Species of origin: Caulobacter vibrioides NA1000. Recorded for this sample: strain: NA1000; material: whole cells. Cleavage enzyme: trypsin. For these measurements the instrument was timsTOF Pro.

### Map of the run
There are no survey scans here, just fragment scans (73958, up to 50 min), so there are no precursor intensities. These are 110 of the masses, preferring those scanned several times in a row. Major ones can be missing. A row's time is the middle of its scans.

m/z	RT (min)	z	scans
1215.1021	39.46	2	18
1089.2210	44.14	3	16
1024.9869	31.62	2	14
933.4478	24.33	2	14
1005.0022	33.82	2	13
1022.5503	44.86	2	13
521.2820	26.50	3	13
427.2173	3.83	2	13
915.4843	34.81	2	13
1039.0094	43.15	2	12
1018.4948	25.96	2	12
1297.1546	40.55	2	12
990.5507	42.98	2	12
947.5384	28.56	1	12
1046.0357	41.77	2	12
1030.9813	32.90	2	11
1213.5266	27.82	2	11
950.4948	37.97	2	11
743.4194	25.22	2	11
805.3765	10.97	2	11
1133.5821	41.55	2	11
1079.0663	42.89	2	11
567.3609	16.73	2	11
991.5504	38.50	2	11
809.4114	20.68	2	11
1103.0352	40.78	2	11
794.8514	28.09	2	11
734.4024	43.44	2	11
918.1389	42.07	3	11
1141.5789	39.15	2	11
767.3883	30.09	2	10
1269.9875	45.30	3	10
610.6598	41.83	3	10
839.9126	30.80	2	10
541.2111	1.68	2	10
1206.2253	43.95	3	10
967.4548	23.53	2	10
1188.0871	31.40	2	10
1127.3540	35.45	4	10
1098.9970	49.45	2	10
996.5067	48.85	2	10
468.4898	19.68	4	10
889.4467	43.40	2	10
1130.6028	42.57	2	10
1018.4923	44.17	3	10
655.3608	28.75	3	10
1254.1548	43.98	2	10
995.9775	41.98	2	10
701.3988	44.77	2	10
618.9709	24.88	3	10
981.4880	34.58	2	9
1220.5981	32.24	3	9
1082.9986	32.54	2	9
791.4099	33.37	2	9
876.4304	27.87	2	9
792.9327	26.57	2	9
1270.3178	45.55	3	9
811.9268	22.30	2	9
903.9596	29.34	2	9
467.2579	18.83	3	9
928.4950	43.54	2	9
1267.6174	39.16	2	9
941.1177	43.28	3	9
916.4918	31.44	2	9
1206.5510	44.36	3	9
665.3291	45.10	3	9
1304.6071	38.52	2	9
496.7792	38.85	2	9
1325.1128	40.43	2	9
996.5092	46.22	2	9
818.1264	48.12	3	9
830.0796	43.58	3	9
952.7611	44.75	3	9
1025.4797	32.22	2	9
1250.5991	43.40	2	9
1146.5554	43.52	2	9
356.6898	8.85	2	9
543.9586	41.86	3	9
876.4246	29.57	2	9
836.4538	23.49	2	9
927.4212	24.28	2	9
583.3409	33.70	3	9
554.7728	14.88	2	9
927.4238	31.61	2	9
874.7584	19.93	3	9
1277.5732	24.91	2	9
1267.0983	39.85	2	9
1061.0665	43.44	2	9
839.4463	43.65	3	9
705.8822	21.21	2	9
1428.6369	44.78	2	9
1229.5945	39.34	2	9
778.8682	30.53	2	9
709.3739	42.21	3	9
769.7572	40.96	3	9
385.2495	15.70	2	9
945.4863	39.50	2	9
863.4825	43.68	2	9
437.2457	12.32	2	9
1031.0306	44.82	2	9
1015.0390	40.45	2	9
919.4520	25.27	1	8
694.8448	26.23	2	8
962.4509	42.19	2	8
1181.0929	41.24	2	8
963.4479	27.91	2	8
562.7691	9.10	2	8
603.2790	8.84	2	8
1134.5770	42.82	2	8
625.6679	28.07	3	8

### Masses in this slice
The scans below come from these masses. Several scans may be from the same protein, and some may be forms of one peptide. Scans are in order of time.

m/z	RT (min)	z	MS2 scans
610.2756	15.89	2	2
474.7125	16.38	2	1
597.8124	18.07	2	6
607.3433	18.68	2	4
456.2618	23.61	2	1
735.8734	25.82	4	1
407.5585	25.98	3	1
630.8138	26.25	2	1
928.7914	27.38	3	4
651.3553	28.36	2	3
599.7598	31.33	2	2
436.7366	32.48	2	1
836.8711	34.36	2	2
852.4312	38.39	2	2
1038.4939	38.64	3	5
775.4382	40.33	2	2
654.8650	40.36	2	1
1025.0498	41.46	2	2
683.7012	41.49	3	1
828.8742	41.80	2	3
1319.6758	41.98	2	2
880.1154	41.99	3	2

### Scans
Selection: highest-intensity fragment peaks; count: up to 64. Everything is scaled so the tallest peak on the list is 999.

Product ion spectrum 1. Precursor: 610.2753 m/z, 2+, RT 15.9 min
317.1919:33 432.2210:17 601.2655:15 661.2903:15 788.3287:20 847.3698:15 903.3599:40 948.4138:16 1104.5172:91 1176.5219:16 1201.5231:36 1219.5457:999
Peak assignments: y3 +AAR = 317.1919, y4 +D = 432.2210, y6 +ND = 661.2903, y7 +W = 847.3698, y8 +T = 948.4138, y9 +R = 1104.5172, b6 = 788.3287, b7 +D = 903.3599, p-H2O²⁺ = 601.2655, p = 1219.5457
Likeliest peptide: DRTWNDDAAR
Probability: 99%

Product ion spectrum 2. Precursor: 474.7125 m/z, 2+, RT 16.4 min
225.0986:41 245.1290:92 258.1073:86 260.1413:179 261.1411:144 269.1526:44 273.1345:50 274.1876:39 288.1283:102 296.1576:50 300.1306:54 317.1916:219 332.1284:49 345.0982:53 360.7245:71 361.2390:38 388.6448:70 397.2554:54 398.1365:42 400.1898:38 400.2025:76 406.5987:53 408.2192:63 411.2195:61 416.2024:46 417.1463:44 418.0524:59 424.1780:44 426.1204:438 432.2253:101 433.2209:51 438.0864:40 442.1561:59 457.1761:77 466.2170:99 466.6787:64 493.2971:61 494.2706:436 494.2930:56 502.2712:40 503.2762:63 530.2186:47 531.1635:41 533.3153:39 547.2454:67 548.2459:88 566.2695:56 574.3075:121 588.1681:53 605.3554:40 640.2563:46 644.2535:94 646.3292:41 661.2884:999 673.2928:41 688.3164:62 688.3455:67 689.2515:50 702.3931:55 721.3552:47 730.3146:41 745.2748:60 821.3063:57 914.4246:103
Against scan 1, the neutral mass is about 271.13 Da lighter. Recurring here: scan 1's y3, y4 and y6.
Peak assignments: y3 +AAR = 317.1916, y4 +D = 432.2253, y5 +D = 547.2454, y6 +N = 661.2884, y5-NH3 = 530.2186, y6-NH3 = 644.2535, a2 = 260.1413, internal DAA = 258.1073
Likeliest peptide: TWNDDAAR
Probability: 99%

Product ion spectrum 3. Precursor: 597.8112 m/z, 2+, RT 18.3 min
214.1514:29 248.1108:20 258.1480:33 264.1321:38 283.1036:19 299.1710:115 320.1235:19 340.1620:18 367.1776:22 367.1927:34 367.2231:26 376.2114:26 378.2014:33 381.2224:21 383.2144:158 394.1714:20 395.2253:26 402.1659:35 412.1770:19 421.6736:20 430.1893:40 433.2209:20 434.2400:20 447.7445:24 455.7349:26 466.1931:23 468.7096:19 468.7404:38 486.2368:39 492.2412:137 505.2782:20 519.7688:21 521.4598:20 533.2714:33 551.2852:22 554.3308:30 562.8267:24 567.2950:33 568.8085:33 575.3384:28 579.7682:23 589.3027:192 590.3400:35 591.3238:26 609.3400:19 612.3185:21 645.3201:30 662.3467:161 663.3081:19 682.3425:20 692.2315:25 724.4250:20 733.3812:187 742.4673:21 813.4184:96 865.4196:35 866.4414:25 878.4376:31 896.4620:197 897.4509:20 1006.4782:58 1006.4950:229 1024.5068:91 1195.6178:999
Peak assignments: y4 = 378.2014, y5 +N = 492.2412, y7 +AV = 662.3467, y8 +A = 733.3812, y8²⁺ = 367.1927, y10 +QY = 1024.5068, b3 +AVQ = 299.1710, b5 +YA = 533.2714, y7-NH3 = 645.3201, y9-H2O = 878.4376, y10-H2O = 1006.4950, a5 = 505.2782
Likeliest peptide: AVQYAAVNGSSK
Probability: 99%

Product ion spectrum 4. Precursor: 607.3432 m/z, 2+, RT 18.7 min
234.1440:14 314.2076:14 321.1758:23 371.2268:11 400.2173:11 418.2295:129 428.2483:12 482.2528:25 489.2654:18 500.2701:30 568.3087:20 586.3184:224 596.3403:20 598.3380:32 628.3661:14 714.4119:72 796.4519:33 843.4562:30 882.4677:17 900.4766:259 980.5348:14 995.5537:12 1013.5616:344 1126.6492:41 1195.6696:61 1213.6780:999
Peak assignments: y2 +SK = 234.1440, y3 +S = 321.1758, y4 +P = 418.2295, y5 +A = 489.2654, y6 +P = 586.3184, y7 +K = 714.4119, y8 +E = 843.4562, y9 +G = 900.4766, y10 +I = 1013.5616, y11 +L = 1126.6492, b3 +SLI = 314.2076, b4 +G = 371.2268, b5 +E = 500.2701, b6 +K = 628.3661, b8 +PA = 796.4519, b10 +PS = 980.5348, y4-H2O = 400.2173, y6-H2O = 568.3087, y9-H2O = 882.4677, y10-H2O = 995.5537, p-H2O²⁺ = 598.3380, p = 1213.6780, internal IGEK = 428.2483
Likeliest peptide: SLIGEKPAPSSK
Probability: 99%

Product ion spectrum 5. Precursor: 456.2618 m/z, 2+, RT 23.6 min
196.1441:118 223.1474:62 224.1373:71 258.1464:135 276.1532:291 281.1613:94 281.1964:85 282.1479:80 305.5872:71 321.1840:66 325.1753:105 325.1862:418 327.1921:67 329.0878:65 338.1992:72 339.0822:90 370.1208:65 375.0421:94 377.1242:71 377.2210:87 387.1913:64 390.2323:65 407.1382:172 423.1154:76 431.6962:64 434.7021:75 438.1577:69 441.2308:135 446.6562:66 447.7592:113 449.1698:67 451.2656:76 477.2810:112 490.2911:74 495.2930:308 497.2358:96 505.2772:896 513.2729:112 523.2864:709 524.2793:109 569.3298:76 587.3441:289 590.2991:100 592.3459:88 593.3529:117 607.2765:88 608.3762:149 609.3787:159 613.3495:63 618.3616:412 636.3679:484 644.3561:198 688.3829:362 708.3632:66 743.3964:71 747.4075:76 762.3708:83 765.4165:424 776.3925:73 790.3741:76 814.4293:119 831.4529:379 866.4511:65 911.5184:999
Peak assignments: -
Likeliest peptide: no confident match

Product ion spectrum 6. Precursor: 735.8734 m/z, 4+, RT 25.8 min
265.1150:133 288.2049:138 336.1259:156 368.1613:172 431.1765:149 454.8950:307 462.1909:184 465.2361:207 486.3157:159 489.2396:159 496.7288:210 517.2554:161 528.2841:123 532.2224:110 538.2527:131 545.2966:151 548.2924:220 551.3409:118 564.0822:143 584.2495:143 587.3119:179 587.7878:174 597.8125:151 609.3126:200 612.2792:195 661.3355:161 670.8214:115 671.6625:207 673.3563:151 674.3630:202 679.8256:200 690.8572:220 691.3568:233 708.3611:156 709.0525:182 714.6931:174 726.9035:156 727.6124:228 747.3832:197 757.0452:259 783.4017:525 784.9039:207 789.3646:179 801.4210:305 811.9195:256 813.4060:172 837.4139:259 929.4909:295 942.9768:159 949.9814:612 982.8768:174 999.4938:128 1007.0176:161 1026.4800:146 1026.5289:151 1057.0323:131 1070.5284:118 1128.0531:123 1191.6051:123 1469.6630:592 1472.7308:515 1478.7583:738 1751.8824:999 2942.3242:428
Peak assignments: y2 +IR = 288.2049, y4 +QE = 545.2966, y5 +Q = 673.3563, y6 +Q = 801.4210, y7 +Q = 929.4909, y7²⁺ = 465.2361, b11²⁺ = 597.8125, b14 +QGV = 1478.7583, b15²⁺ +S = 783.4017, b16²⁺ +G = 811.9195, b20²⁺ = 1070.5284, y4-NH3 = 528.2841, y8-NH3 = 1026.4800, y11-NH3²⁺ = 679.8256, y17-H2O²⁺ = 949.9814, b5-NH3²⁺ = 265.1150
Likeliest peptide: RASAC[+57.0215]PRPQVAQGVSGQFNQQQQEIR
Probability: 90%

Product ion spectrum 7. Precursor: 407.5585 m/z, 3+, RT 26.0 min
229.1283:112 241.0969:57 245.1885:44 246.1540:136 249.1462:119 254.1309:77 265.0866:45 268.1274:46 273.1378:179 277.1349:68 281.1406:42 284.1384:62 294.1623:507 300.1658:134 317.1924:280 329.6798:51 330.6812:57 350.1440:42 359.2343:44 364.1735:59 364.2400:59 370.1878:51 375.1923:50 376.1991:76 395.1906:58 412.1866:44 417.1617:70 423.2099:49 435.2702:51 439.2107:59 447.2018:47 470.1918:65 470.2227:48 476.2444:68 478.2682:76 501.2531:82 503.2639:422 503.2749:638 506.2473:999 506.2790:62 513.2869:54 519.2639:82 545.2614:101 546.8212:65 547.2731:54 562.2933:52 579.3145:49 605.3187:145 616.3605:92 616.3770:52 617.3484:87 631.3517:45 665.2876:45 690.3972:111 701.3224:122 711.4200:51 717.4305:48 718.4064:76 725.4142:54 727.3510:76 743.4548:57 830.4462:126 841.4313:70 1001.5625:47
Peak assignments: y2 +AR = 246.1540, y3 +A = 317.1924, y4 +W = 503.2749, y5 +L = 616.3605, y7 +DV = 830.4462, b2 +RH = 294.1623, b4 +PD = 506.2473, b5 +V = 605.3187, b6 +L = 718.4064, y2-NH3 = 229.1283, y3-NH3 = 300.1658, internal HPD = 350.1440
Likeliest peptide: RHPDVLWAAR
Probability: 99%

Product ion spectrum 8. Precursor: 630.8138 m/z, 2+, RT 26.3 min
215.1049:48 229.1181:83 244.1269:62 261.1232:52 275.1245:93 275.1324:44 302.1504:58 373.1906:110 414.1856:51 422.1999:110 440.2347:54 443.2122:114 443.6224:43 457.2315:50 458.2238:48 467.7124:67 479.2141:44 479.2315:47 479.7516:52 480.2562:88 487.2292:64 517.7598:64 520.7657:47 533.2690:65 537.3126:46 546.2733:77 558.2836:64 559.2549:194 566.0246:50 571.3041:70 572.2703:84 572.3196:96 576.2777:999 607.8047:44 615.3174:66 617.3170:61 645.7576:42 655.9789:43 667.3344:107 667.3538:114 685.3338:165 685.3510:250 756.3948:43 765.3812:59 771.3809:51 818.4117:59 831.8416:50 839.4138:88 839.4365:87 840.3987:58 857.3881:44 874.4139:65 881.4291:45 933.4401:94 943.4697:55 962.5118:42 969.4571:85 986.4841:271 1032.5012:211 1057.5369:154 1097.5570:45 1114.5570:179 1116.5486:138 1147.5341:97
Peak assignments: y3 +AGQ = 275.1324, y4 +F = 422.1999, y5 +G = 479.2315, y6 +P = 576.2777, y8 +KN = 818.4117, y9 +D = 933.4401, y10 +V = 1032.5012, y11 +D = 1147.5341, b2 +ID = 229.1181, b4 +VD = 443.2122, b5 +K = 571.3041, b6 +N = 685.3510, b8 +PG = 839.4365, b9 +F = 986.4841, b10 +A = 1057.5369, b11 +G = 1114.5570, y6-NH3 = 559.2549, y9-H2O²⁺ = 458.2238, b6-H2O = 667.3344, b7-NH3 = 765.3812, b9-NH3 = 969.4571, b10-NH3²⁺ = 520.7657, internal DK = 244.1269, internal PGF = 302.1504
Likeliest peptide: IDVDKNPGFAGQ
Probability: 99%

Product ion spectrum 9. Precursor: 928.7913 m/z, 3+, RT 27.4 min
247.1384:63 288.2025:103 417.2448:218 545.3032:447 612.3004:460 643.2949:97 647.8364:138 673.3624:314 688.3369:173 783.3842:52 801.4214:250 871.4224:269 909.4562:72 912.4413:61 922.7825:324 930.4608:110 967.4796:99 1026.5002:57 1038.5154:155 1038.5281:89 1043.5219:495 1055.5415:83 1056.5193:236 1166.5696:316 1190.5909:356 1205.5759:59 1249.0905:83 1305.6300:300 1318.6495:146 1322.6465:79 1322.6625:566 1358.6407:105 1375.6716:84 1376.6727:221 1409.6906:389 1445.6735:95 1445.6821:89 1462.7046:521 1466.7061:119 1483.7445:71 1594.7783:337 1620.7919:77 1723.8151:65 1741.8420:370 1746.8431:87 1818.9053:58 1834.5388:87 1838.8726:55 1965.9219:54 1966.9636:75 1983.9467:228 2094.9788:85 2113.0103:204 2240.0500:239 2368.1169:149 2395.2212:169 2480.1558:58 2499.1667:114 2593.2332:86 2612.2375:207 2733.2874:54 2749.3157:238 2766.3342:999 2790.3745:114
Compared with scan 6, this peptide measures about 156.11 Da lighter. Shared peaks include scan 6's y2, y4, y5 and y6. Moved by the same mass: scan 6's b14 to 1322.6625 (b13 here).
Peak assignments: y2 +IR = 288.2025, y3 +E = 417.2448, y4 +Q = 545.3032, y5 +Q = 673.3624, y6 +Q = 801.4214, y8 +NQ = 1043.5219, y9 +F = 1190.5909, y10 +Q = 1318.6495, y11 +G = 1375.6716, y11²⁺ = 688.3369, y12 +S = 1462.7046, y15 +QGV = 1746.8431, y16²⁺ +A = 909.4562, y21 = 2395.2212, b6 = 643.2949, b9 +PQV = 967.4796, b10 +A = 1038.5154, b11 +Q = 1166.5696, b12²⁺ +G = 612.3004, b13 +V = 1322.6625, b14 +S = 1409.6906, b15 +G = 1466.7061, b16 +Q = 1594.7783, b17 +F = 1741.8420, b17²⁺ = 871.4224, b19 +NQ = 1983.9467, b21 +QQ = 2240.0500, b22 +Q = 2368.1169, b23²⁺ +E = 1249.0905, b24²⁺ +I = 1305.6300, y8-NH3 = 1026.5002, y11-NH3 = 1358.6407, y12-NH3 = 1445.6735, b12-H2O = 1205.5759, b18-NH3 = 1838.8726, b19-H2O = 1965.9219, b20-NH3 = 2094.9788, b23-NH3 = 2480.1558, b24-NH3 = 2593.2332, p-H2O³⁺ = 922.7825
Likeliest peptide: ASAC[+57.0215]PRPQVAQGVSGQFNQQQQEIR
Probability: 99%

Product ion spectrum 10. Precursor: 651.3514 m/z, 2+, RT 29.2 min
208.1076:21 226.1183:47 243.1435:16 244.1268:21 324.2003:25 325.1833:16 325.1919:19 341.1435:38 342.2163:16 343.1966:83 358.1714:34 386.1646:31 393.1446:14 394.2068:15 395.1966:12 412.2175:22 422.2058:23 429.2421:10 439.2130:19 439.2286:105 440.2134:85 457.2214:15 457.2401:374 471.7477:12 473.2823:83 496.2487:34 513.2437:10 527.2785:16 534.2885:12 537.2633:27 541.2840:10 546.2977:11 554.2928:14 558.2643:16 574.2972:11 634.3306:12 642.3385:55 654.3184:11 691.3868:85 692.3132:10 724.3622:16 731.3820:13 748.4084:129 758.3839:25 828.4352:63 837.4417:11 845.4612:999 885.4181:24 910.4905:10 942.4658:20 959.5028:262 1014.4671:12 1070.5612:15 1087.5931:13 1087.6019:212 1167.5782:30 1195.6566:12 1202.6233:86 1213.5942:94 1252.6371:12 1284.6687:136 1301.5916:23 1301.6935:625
Peak assignments: y4 = 473.2823, y6 +FA = 691.3868, y7 +G = 748.4084, y8 +P = 845.4612, y9 +N = 959.5028, y10 +K = 1087.6019, y11 +D = 1202.6233, b3 +VDK = 343.1966, b4 +N = 457.2401, b5 +P = 554.2928, b7 +GF = 758.3839, y7-NH3 = 731.3820, y8-NH3 = 828.4352, b3-H2O = 325.1833, b4-H2O = 439.2286, b4-NH3 = 440.2134, b5-NH3 = 537.2633, a4 = 429.2421, p = 1301.6935, internal KN = 243.1435, internal DK = 244.1268, internal DKN = 358.1714, internal PGFAGQ = 558.2643
Likeliest peptide: VDKNPGFAGQLR
Probability: 99%

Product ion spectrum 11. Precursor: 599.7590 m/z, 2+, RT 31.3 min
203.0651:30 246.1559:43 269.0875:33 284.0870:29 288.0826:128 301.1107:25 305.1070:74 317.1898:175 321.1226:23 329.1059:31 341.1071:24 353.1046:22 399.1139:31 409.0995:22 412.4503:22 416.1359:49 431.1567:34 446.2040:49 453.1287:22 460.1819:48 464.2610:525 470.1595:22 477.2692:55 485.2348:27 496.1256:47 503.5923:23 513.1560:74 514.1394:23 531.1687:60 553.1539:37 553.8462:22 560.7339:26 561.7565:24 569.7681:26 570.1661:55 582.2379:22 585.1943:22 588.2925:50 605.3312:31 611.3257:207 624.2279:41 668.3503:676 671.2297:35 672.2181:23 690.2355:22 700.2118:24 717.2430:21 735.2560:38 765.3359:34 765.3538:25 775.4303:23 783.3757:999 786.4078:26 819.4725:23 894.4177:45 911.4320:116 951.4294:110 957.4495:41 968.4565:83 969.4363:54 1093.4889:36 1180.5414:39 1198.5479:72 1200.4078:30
Peak assignments: y2 +AR = 246.1559, y3 +A = 317.1898, y4 +F = 464.2610, y5 +F = 611.3257, y6 +G = 668.3503, y7 +D = 783.3757, y8 +Q = 911.4320, y9 +G = 968.4565, b3 +DDG = 288.0826, b4 +Q = 416.1359, b5 +D = 531.1687, b7 +GF = 735.2560, y8-NH3 = 894.4177, y9-NH3 = 951.4294, b4-NH3 = 399.1139, b5-H2O = 513.1560, b5-NH3 = 514.1394, b7-H2O = 717.2430, a2 = 203.0651, internal DGQ = 301.1107
Likeliest peptide: DDGQDGFFAAR
Probability: 99%

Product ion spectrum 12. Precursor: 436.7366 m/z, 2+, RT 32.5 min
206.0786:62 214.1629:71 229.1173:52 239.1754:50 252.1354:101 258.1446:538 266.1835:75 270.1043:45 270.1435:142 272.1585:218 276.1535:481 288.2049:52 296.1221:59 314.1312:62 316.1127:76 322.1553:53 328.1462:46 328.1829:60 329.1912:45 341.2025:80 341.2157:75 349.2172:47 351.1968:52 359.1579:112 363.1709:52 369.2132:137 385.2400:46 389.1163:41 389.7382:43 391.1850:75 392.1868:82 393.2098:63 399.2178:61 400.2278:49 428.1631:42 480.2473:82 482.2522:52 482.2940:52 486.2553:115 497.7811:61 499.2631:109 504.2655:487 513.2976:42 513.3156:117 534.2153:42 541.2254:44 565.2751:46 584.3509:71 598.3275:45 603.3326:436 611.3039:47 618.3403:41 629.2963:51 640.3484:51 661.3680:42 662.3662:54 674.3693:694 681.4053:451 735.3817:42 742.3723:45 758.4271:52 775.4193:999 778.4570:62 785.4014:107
Peak assignments: y2 +EK = 276.1535, y3 +D = 391.1850, y4 +L = 504.2655, y5 +V = 603.3326, y6 +A = 674.3693, y7 +T = 775.4193, b3 +PTA = 270.1435, b4 +V = 369.2132, b5 +L = 482.2940, y2-H2O = 258.1446, y4-H2O = 486.2553, b3-H2O = 252.1354, b4-H2O = 351.1968, a4 = 341.2157, internal LD = 229.1173, internal TAV = 272.1585, internal VLD = 328.1829, internal TAVL = 385.2400
Likeliest peptide: PTAVLDEK
Probability: 99%

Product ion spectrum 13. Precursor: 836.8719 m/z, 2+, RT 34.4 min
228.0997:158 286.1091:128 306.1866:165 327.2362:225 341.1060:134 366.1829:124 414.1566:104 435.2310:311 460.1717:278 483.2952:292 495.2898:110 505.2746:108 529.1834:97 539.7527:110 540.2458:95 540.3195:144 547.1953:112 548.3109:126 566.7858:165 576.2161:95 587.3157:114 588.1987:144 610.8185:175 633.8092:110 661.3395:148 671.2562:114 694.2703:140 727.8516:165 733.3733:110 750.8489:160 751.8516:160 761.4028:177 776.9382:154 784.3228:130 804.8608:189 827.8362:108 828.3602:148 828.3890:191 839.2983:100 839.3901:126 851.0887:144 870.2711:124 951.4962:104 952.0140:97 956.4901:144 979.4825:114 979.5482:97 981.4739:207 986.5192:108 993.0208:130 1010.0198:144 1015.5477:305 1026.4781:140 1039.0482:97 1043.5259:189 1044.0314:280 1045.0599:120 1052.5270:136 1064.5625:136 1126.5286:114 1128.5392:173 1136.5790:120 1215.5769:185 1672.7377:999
Peak assignments: y7 = 761.4028, y9 +M[+15.9949]A = 979.4825, y10 +F = 1126.5286, y14²⁺ = 750.8489, b5 = 460.1717, b6 +S = 547.1953, b7 +F = 694.2703, y12-H2O²⁺ = 633.8092, b6-H2O = 529.1834, p-NH3²⁺ = 828.3602, p = 1672.7377
Likeliest peptide: DGTDASFM[+15.9949]ADVIEASK
Probability: 90%

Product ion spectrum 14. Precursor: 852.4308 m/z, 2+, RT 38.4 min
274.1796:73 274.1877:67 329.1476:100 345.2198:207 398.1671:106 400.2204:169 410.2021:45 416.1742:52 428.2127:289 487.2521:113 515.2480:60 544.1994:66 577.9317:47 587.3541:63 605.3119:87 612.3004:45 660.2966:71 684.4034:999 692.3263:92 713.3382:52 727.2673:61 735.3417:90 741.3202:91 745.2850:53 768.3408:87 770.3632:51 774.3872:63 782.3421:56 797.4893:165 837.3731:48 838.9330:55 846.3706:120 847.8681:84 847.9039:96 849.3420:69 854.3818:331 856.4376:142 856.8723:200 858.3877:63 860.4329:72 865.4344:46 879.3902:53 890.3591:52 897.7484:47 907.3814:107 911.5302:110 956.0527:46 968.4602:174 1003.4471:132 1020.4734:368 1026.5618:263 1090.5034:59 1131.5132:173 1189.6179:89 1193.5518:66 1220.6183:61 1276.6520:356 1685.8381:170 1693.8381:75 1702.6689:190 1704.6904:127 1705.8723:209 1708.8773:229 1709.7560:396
Peak assignments: y2 +VR = 274.1877, y3 +A = 345.2198, y5 +EI = 587.3541, y6 +P = 684.4034, y7 +I = 797.4893, y8 +N = 911.5302, y9 +D = 1026.5618, y10 +Y = 1189.6179, y11 +S = 1276.6520, y14²⁺ +GDV = 774.3872, b4 = 329.1476, b5 +V = 428.2127, b6 +S = 515.2480, b9 +YDN = 907.3814, b10 +I = 1020.4734, b5-H2O = 410.2021, b7-H2O = 660.2966, b9-NH3 = 890.3591, b10-NH3 = 1003.4471, a5 = 400.2204, a6 = 487.2521, a9 = 879.3902
Likeliest peptide: GVGDVSYDNIPEIAVR
Probability: 99%

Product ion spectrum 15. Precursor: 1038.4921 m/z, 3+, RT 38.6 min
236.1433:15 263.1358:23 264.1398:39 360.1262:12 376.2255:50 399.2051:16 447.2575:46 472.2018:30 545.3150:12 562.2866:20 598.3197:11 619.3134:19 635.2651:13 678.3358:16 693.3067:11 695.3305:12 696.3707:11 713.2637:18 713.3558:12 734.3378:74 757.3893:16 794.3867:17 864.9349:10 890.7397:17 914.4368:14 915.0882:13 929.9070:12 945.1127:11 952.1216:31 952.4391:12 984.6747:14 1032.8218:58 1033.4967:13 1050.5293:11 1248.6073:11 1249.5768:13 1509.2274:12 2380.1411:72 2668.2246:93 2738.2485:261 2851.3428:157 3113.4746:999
Peak assignments: y5 = 545.3150, y7 +PD = 757.3893, y14²⁺ = 713.3558, y24 = 2380.1411, y28 = 2738.2485, y29 +L = 2851.3428, b2 +VY = 263.1358, b3 +L = 376.2255, b4 +A = 447.2575, b5 +N[+0.9840] = 562.2866, b6 +G = 619.3134, b7 +D = 734.3378, p-NH3³⁺ = 1032.8218, p = 3113.4746
Likeliest peptide: VYLAN[+0.9840]GDPEGAAEVVAMAPADAKDPDLDAAR
Probability: 90%

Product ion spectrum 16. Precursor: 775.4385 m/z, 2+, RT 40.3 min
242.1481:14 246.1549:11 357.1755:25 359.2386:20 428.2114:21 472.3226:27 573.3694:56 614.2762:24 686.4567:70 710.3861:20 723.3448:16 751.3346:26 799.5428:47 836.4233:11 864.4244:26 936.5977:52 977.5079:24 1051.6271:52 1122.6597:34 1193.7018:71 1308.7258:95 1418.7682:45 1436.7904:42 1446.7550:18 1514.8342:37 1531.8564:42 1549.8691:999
Peak assignments: y2 +AR = 246.1549, y3 +I = 359.2386, y4 +I = 472.3226, y5 +T = 573.3694, y6 +L = 686.4567, y7 +L = 799.5428, y8 +H = 936.5977, y9 +D = 1051.6271, y10 +A = 1122.6597, y11 +A = 1193.7018, y12 +D = 1308.7258, y13 +Q = 1436.7904, b2 +LQ = 242.1481, b3 +D = 357.1755, b4 +A = 428.2114, b6 +AD = 614.2762, b7 +H = 751.3346, b8 +L = 864.4244, b9 +L = 977.5079, y13-H2O = 1418.7682, y13-NH3²⁺ = 710.3861, a7 = 723.3448, a8 = 836.4233, p = 1549.8691
Likeliest peptide: LQDAADHLLTIIAR
Probability: 99%

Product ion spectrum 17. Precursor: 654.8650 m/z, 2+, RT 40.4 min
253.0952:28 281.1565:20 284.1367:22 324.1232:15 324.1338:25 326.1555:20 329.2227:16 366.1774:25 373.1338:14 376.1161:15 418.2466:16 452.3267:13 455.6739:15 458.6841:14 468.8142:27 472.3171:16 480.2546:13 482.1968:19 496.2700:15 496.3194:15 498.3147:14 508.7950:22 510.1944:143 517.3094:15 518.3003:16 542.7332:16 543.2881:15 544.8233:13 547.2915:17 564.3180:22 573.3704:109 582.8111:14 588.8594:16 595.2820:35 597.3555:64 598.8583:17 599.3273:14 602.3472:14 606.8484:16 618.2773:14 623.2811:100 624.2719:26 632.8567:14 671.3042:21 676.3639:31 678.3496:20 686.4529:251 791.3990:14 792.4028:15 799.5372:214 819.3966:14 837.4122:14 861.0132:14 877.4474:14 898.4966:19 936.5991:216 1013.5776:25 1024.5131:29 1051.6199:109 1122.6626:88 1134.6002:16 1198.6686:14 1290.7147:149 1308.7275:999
Against scan 16, the neutral mass is about 241.15 Da lighter. Shared peaks include scan 16's y4, y5, y6, y7, y8, y9 and y10. Moved by the same mass: scan 16's b6 to 373.1338 (b4 here), b7 to 510.1944 (b5 here), b8 to 623.2811 (b6 here).
Peak assignments: y4 = 472.3171, y5 +T = 573.3704, y6 +L = 686.4529, y7 +L = 799.5372, y8 +H = 936.5991, y9 +D = 1051.6199, y10 +A = 1122.6626, y11²⁺ +A = 597.3555, b4 = 373.1338, b5 +H = 510.1944, b6 +L = 623.2811, b8 +LT = 837.4122, b11 +IIA = 1134.6002, y9-H2O²⁺ = 517.3094, b8-H2O = 819.3966, a5 = 482.1968, a6 = 595.2820, p = 1308.7275, internal DHL = 366.1774
Likeliest peptide: DAADHLLTIIAR
Probability: 99%

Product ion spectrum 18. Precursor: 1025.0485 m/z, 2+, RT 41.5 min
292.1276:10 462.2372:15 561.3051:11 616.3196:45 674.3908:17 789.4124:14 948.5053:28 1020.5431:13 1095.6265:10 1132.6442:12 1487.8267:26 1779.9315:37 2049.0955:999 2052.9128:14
Peak assignments: y5 = 616.3196, y8 +GFK = 948.5053, y10 +LA = 1132.6442, y16 = 1779.9315, b5 = 561.3051, b6 +I = 674.3908, b7 +D = 789.4124, p = 2049.0955
Likeliest peptide: AVVYQIDGALAGFKPSAWR
Probability: 90%

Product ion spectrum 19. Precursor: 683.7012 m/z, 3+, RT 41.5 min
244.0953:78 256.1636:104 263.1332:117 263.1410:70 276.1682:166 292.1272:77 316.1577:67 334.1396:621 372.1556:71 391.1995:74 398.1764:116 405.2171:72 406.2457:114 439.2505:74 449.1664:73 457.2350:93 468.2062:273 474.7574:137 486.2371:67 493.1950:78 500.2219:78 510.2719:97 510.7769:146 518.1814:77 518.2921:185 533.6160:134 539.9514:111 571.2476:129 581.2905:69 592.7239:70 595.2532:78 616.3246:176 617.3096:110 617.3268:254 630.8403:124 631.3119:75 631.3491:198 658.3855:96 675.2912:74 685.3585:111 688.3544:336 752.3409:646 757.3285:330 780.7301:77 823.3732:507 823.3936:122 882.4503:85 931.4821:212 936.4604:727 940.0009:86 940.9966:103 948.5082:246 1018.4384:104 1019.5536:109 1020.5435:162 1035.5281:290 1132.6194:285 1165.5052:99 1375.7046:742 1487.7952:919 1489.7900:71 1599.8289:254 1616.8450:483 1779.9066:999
Same neutral mass as scan 18, in a different charge state and at about the same time. Shared peaks include scan 18's y5, y8, y10 and y16.
Peak assignments: y5 = 616.3246, y8 +GFK = 948.5082, y8²⁺ = 474.7574, y9 +A = 1019.5536, y9²⁺ = 510.2719, y10 +L = 1132.6194, y12²⁺ +GA = 630.8403, y13 +D = 1375.7046, y13²⁺ = 688.3544, y15 +QI = 1616.8450, y16 +Y = 1779.9066, y17²⁺ +V = 940.0009, y8-NH3 = 931.4821, b16-H2O = 1599.8289, internal ALA = 256.1636
Likeliest peptide: AVVYQIDGALAGFKPSAWR
Probability: 99%

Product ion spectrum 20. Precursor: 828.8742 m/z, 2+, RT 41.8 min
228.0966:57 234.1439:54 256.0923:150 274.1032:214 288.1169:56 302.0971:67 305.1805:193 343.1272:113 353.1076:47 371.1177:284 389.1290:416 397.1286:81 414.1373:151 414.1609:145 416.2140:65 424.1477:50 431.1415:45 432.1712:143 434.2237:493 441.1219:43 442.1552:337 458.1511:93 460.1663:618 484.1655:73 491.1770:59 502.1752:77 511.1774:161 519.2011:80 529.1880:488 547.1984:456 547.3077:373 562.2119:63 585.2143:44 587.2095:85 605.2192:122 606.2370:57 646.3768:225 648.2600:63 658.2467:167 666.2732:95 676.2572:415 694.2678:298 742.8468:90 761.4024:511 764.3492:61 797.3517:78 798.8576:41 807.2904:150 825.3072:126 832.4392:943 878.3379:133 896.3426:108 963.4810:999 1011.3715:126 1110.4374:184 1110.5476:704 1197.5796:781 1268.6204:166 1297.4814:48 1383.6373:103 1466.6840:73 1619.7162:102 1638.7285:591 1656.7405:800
Compared with scan 13, the neutral mass is about 16.00 Da lighter. Recurring here: that scan's b5, b6, b7 and y7. Shifted by that mass, divided by the ion's charge: scan 13's y9 to 963.4810, y10 to 1110.5476, y14²⁺ to 742.8468.
Peak assignments: y2 +SK = 234.1439, y3 +A = 305.1805, y4 +E = 434.2237, y5 +I = 547.3077, y6 +V = 646.3768, y7 +D = 761.4024, y8 +A = 832.4392, y9 +M = 963.4810, y10 +F = 1110.5476, y11 +S = 1197.5796, y12 +A = 1268.6204, y13 +D = 1383.6373, y14²⁺ +T = 742.8468, b3 +DGT = 274.1032, b4 +D = 389.1290, b5 +A = 460.1663, b6 +S = 547.1984, b7 +F = 694.2678, b8 +M = 825.3072, b9 +A = 896.3426, b10 +D = 1011.3715, b11 +V = 1110.4374, y4-H2O = 416.2140, y14-H2O = 1466.6840, b3-H2O = 256.0923, b4-H2O = 371.1177, b5-H2O = 442.1552, b6-H2O = 529.1880, b7-H2O = 676.2572, b8-H2O = 807.2904, b9-H2O = 878.3379, a5 = 432.1712, a6 = 519.2011, a7 = 666.2732, p = 1656.7405, internal TDA = 288.1169
Likeliest peptide: DGTDASFMADVIEASK
Probability: 99%

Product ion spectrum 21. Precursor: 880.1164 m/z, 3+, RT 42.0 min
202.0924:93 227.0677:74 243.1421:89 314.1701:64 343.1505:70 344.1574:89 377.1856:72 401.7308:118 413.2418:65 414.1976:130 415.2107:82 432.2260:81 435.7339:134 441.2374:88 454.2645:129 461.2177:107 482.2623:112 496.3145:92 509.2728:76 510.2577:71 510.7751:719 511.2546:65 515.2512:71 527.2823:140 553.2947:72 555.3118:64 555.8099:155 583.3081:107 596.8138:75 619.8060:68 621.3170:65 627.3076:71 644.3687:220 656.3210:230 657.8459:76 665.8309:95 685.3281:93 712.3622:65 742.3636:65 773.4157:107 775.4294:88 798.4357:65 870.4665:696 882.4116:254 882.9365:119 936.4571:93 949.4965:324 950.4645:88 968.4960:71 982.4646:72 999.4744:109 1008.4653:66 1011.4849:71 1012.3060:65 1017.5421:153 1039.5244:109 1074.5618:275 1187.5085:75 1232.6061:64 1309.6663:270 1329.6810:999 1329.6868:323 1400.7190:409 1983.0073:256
Peak assignments: y6 = 644.3687, y7 +E = 773.4157, y8 +P = 870.4665, y8²⁺ = 435.7339, y9 +F = 1017.5421, y9²⁺ = 509.2728, y10 +G = 1074.5618, y13 +PSA = 1329.6810, y14 +A = 1400.7190, y20 = 1983.0073, b4 = 414.1976, b5 +L = 527.2823, b6 +E = 656.3210, b13 = 1309.6663, b2-NH3 = 227.0677, b5-NH3 = 510.2577, b9-H2O = 949.4965, internal ALE = 314.1701, internal VALE = 413.2418, internal EPIT = 441.2374, internal PITAA = 454.2645, internal PITAAE = 583.3081
Likeliest peptide: QDVALEPITAAEAPSAGFPEASLTPR
Probability: 90%

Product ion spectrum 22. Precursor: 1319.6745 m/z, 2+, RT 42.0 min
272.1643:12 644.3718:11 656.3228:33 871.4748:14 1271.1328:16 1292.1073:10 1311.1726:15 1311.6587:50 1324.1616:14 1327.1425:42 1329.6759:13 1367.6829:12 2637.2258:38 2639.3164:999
The same neutral mass as scan 21, at another charge and at about the same time. The peaks in common include scan 21's b6, y6 and y13.
Peak assignments: y6 = 644.3718, y13 = 1329.6759, b6 = 656.3228, y13-H2O = 1311.6587, p-NH3²⁺ = 1311.1726
Likeliest peptide: QDVALEPITAAEAPSAGFPEASLTPR
Probability: 60%

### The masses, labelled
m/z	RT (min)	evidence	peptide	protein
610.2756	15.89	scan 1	DRTWNDDAAR	Thioredoxin (A0A0H3C5Z7)
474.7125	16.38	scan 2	TWNDDAAR	Thioredoxin (A0A0H3C5Z7)
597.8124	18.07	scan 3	AVQYAAVNGSSK	stpA
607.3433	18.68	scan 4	SLIGEKPAPSSK	Thioredoxin (A0A0H3C5Z7)
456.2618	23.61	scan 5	unassigned	-
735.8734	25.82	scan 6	RASAC[+57.0215]PRPQVAQGVSGQFNQQQQEIR	stpA
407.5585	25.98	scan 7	RHPDVLWAAR	rsmB
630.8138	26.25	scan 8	IDVDKNPGFAGQ	Thioredoxin (A0A0H3C5Z7)
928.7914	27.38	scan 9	ASAC[+57.0215]PRPQVAQGVSGQFNQQQQEIR	stpA
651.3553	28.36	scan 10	VDKNPGFAGQLR	Thioredoxin (A0A0H3C5Z7)
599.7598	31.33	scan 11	DDGQDGFFAAR	rsmB
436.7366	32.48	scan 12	PTAVLDEK	stpA
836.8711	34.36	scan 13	DGTDASFM[+15.9949]ADVIEASK	Thioredoxin (A0A0H3C5Z7)
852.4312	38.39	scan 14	GVGDVSYDNIPEIAVR	Putative auto-transporter adhesin head GIN domain-containing protein (A0A0H3C707)
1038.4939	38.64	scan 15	VYLAN[+0.9840]GDPEGAAEVVAMAPADAKDPDLDAAR	Thioredoxin (A0A0H3C5Z7)
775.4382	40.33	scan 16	LQDAADHLLTIIAR	Thioredoxin (A0A0H3C5Z7)
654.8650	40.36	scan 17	DAADHLLTIIAR	Thioredoxin (A0A0H3C5Z7)
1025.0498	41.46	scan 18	AVVYQIDGALAGFKPSAWR	stpA
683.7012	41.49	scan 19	AVVYQIDGALAGFKPSAWR	stpA
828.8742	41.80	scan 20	DGTDASFMADVIEASK	Thioredoxin (A0A0H3C5Z7)
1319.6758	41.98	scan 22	QDVALEPITAAEAPSAGFPEASLTPR (uncertain)	rsmB, if the peptide is right
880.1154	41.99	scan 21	QDVALEPITAAEAPSAGFPEASLTPR	rsmB

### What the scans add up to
- Scans 1, 2, 4, 8, 10, 13, 15, 16, 17 and 20: 9 peptides of Thioredoxin (CCNA_00109, A0A0H3C5Z7). These scans cover residues 2-13, 19-34, 73-86, 173-203 and 246-269 of its 299 residues.
- Scans 3, 6, 9, 12, 18 and 19: 5 peptides of Stalk cross-band protein StpA (stpA, A0A0H3CCF8). These scans cover residues 59-84, 347-354, 384-395 and 455-473 of its 533 residues.
- Scans 7, 11 and 21: 3 peptides of 16S rRNA m5C methyltransferase RsmB (rsmB, A0A0H3C582). These scans cover residues 318-327, 379-404 and 415-425 of its 429 residues. Scan 22 may belong here too.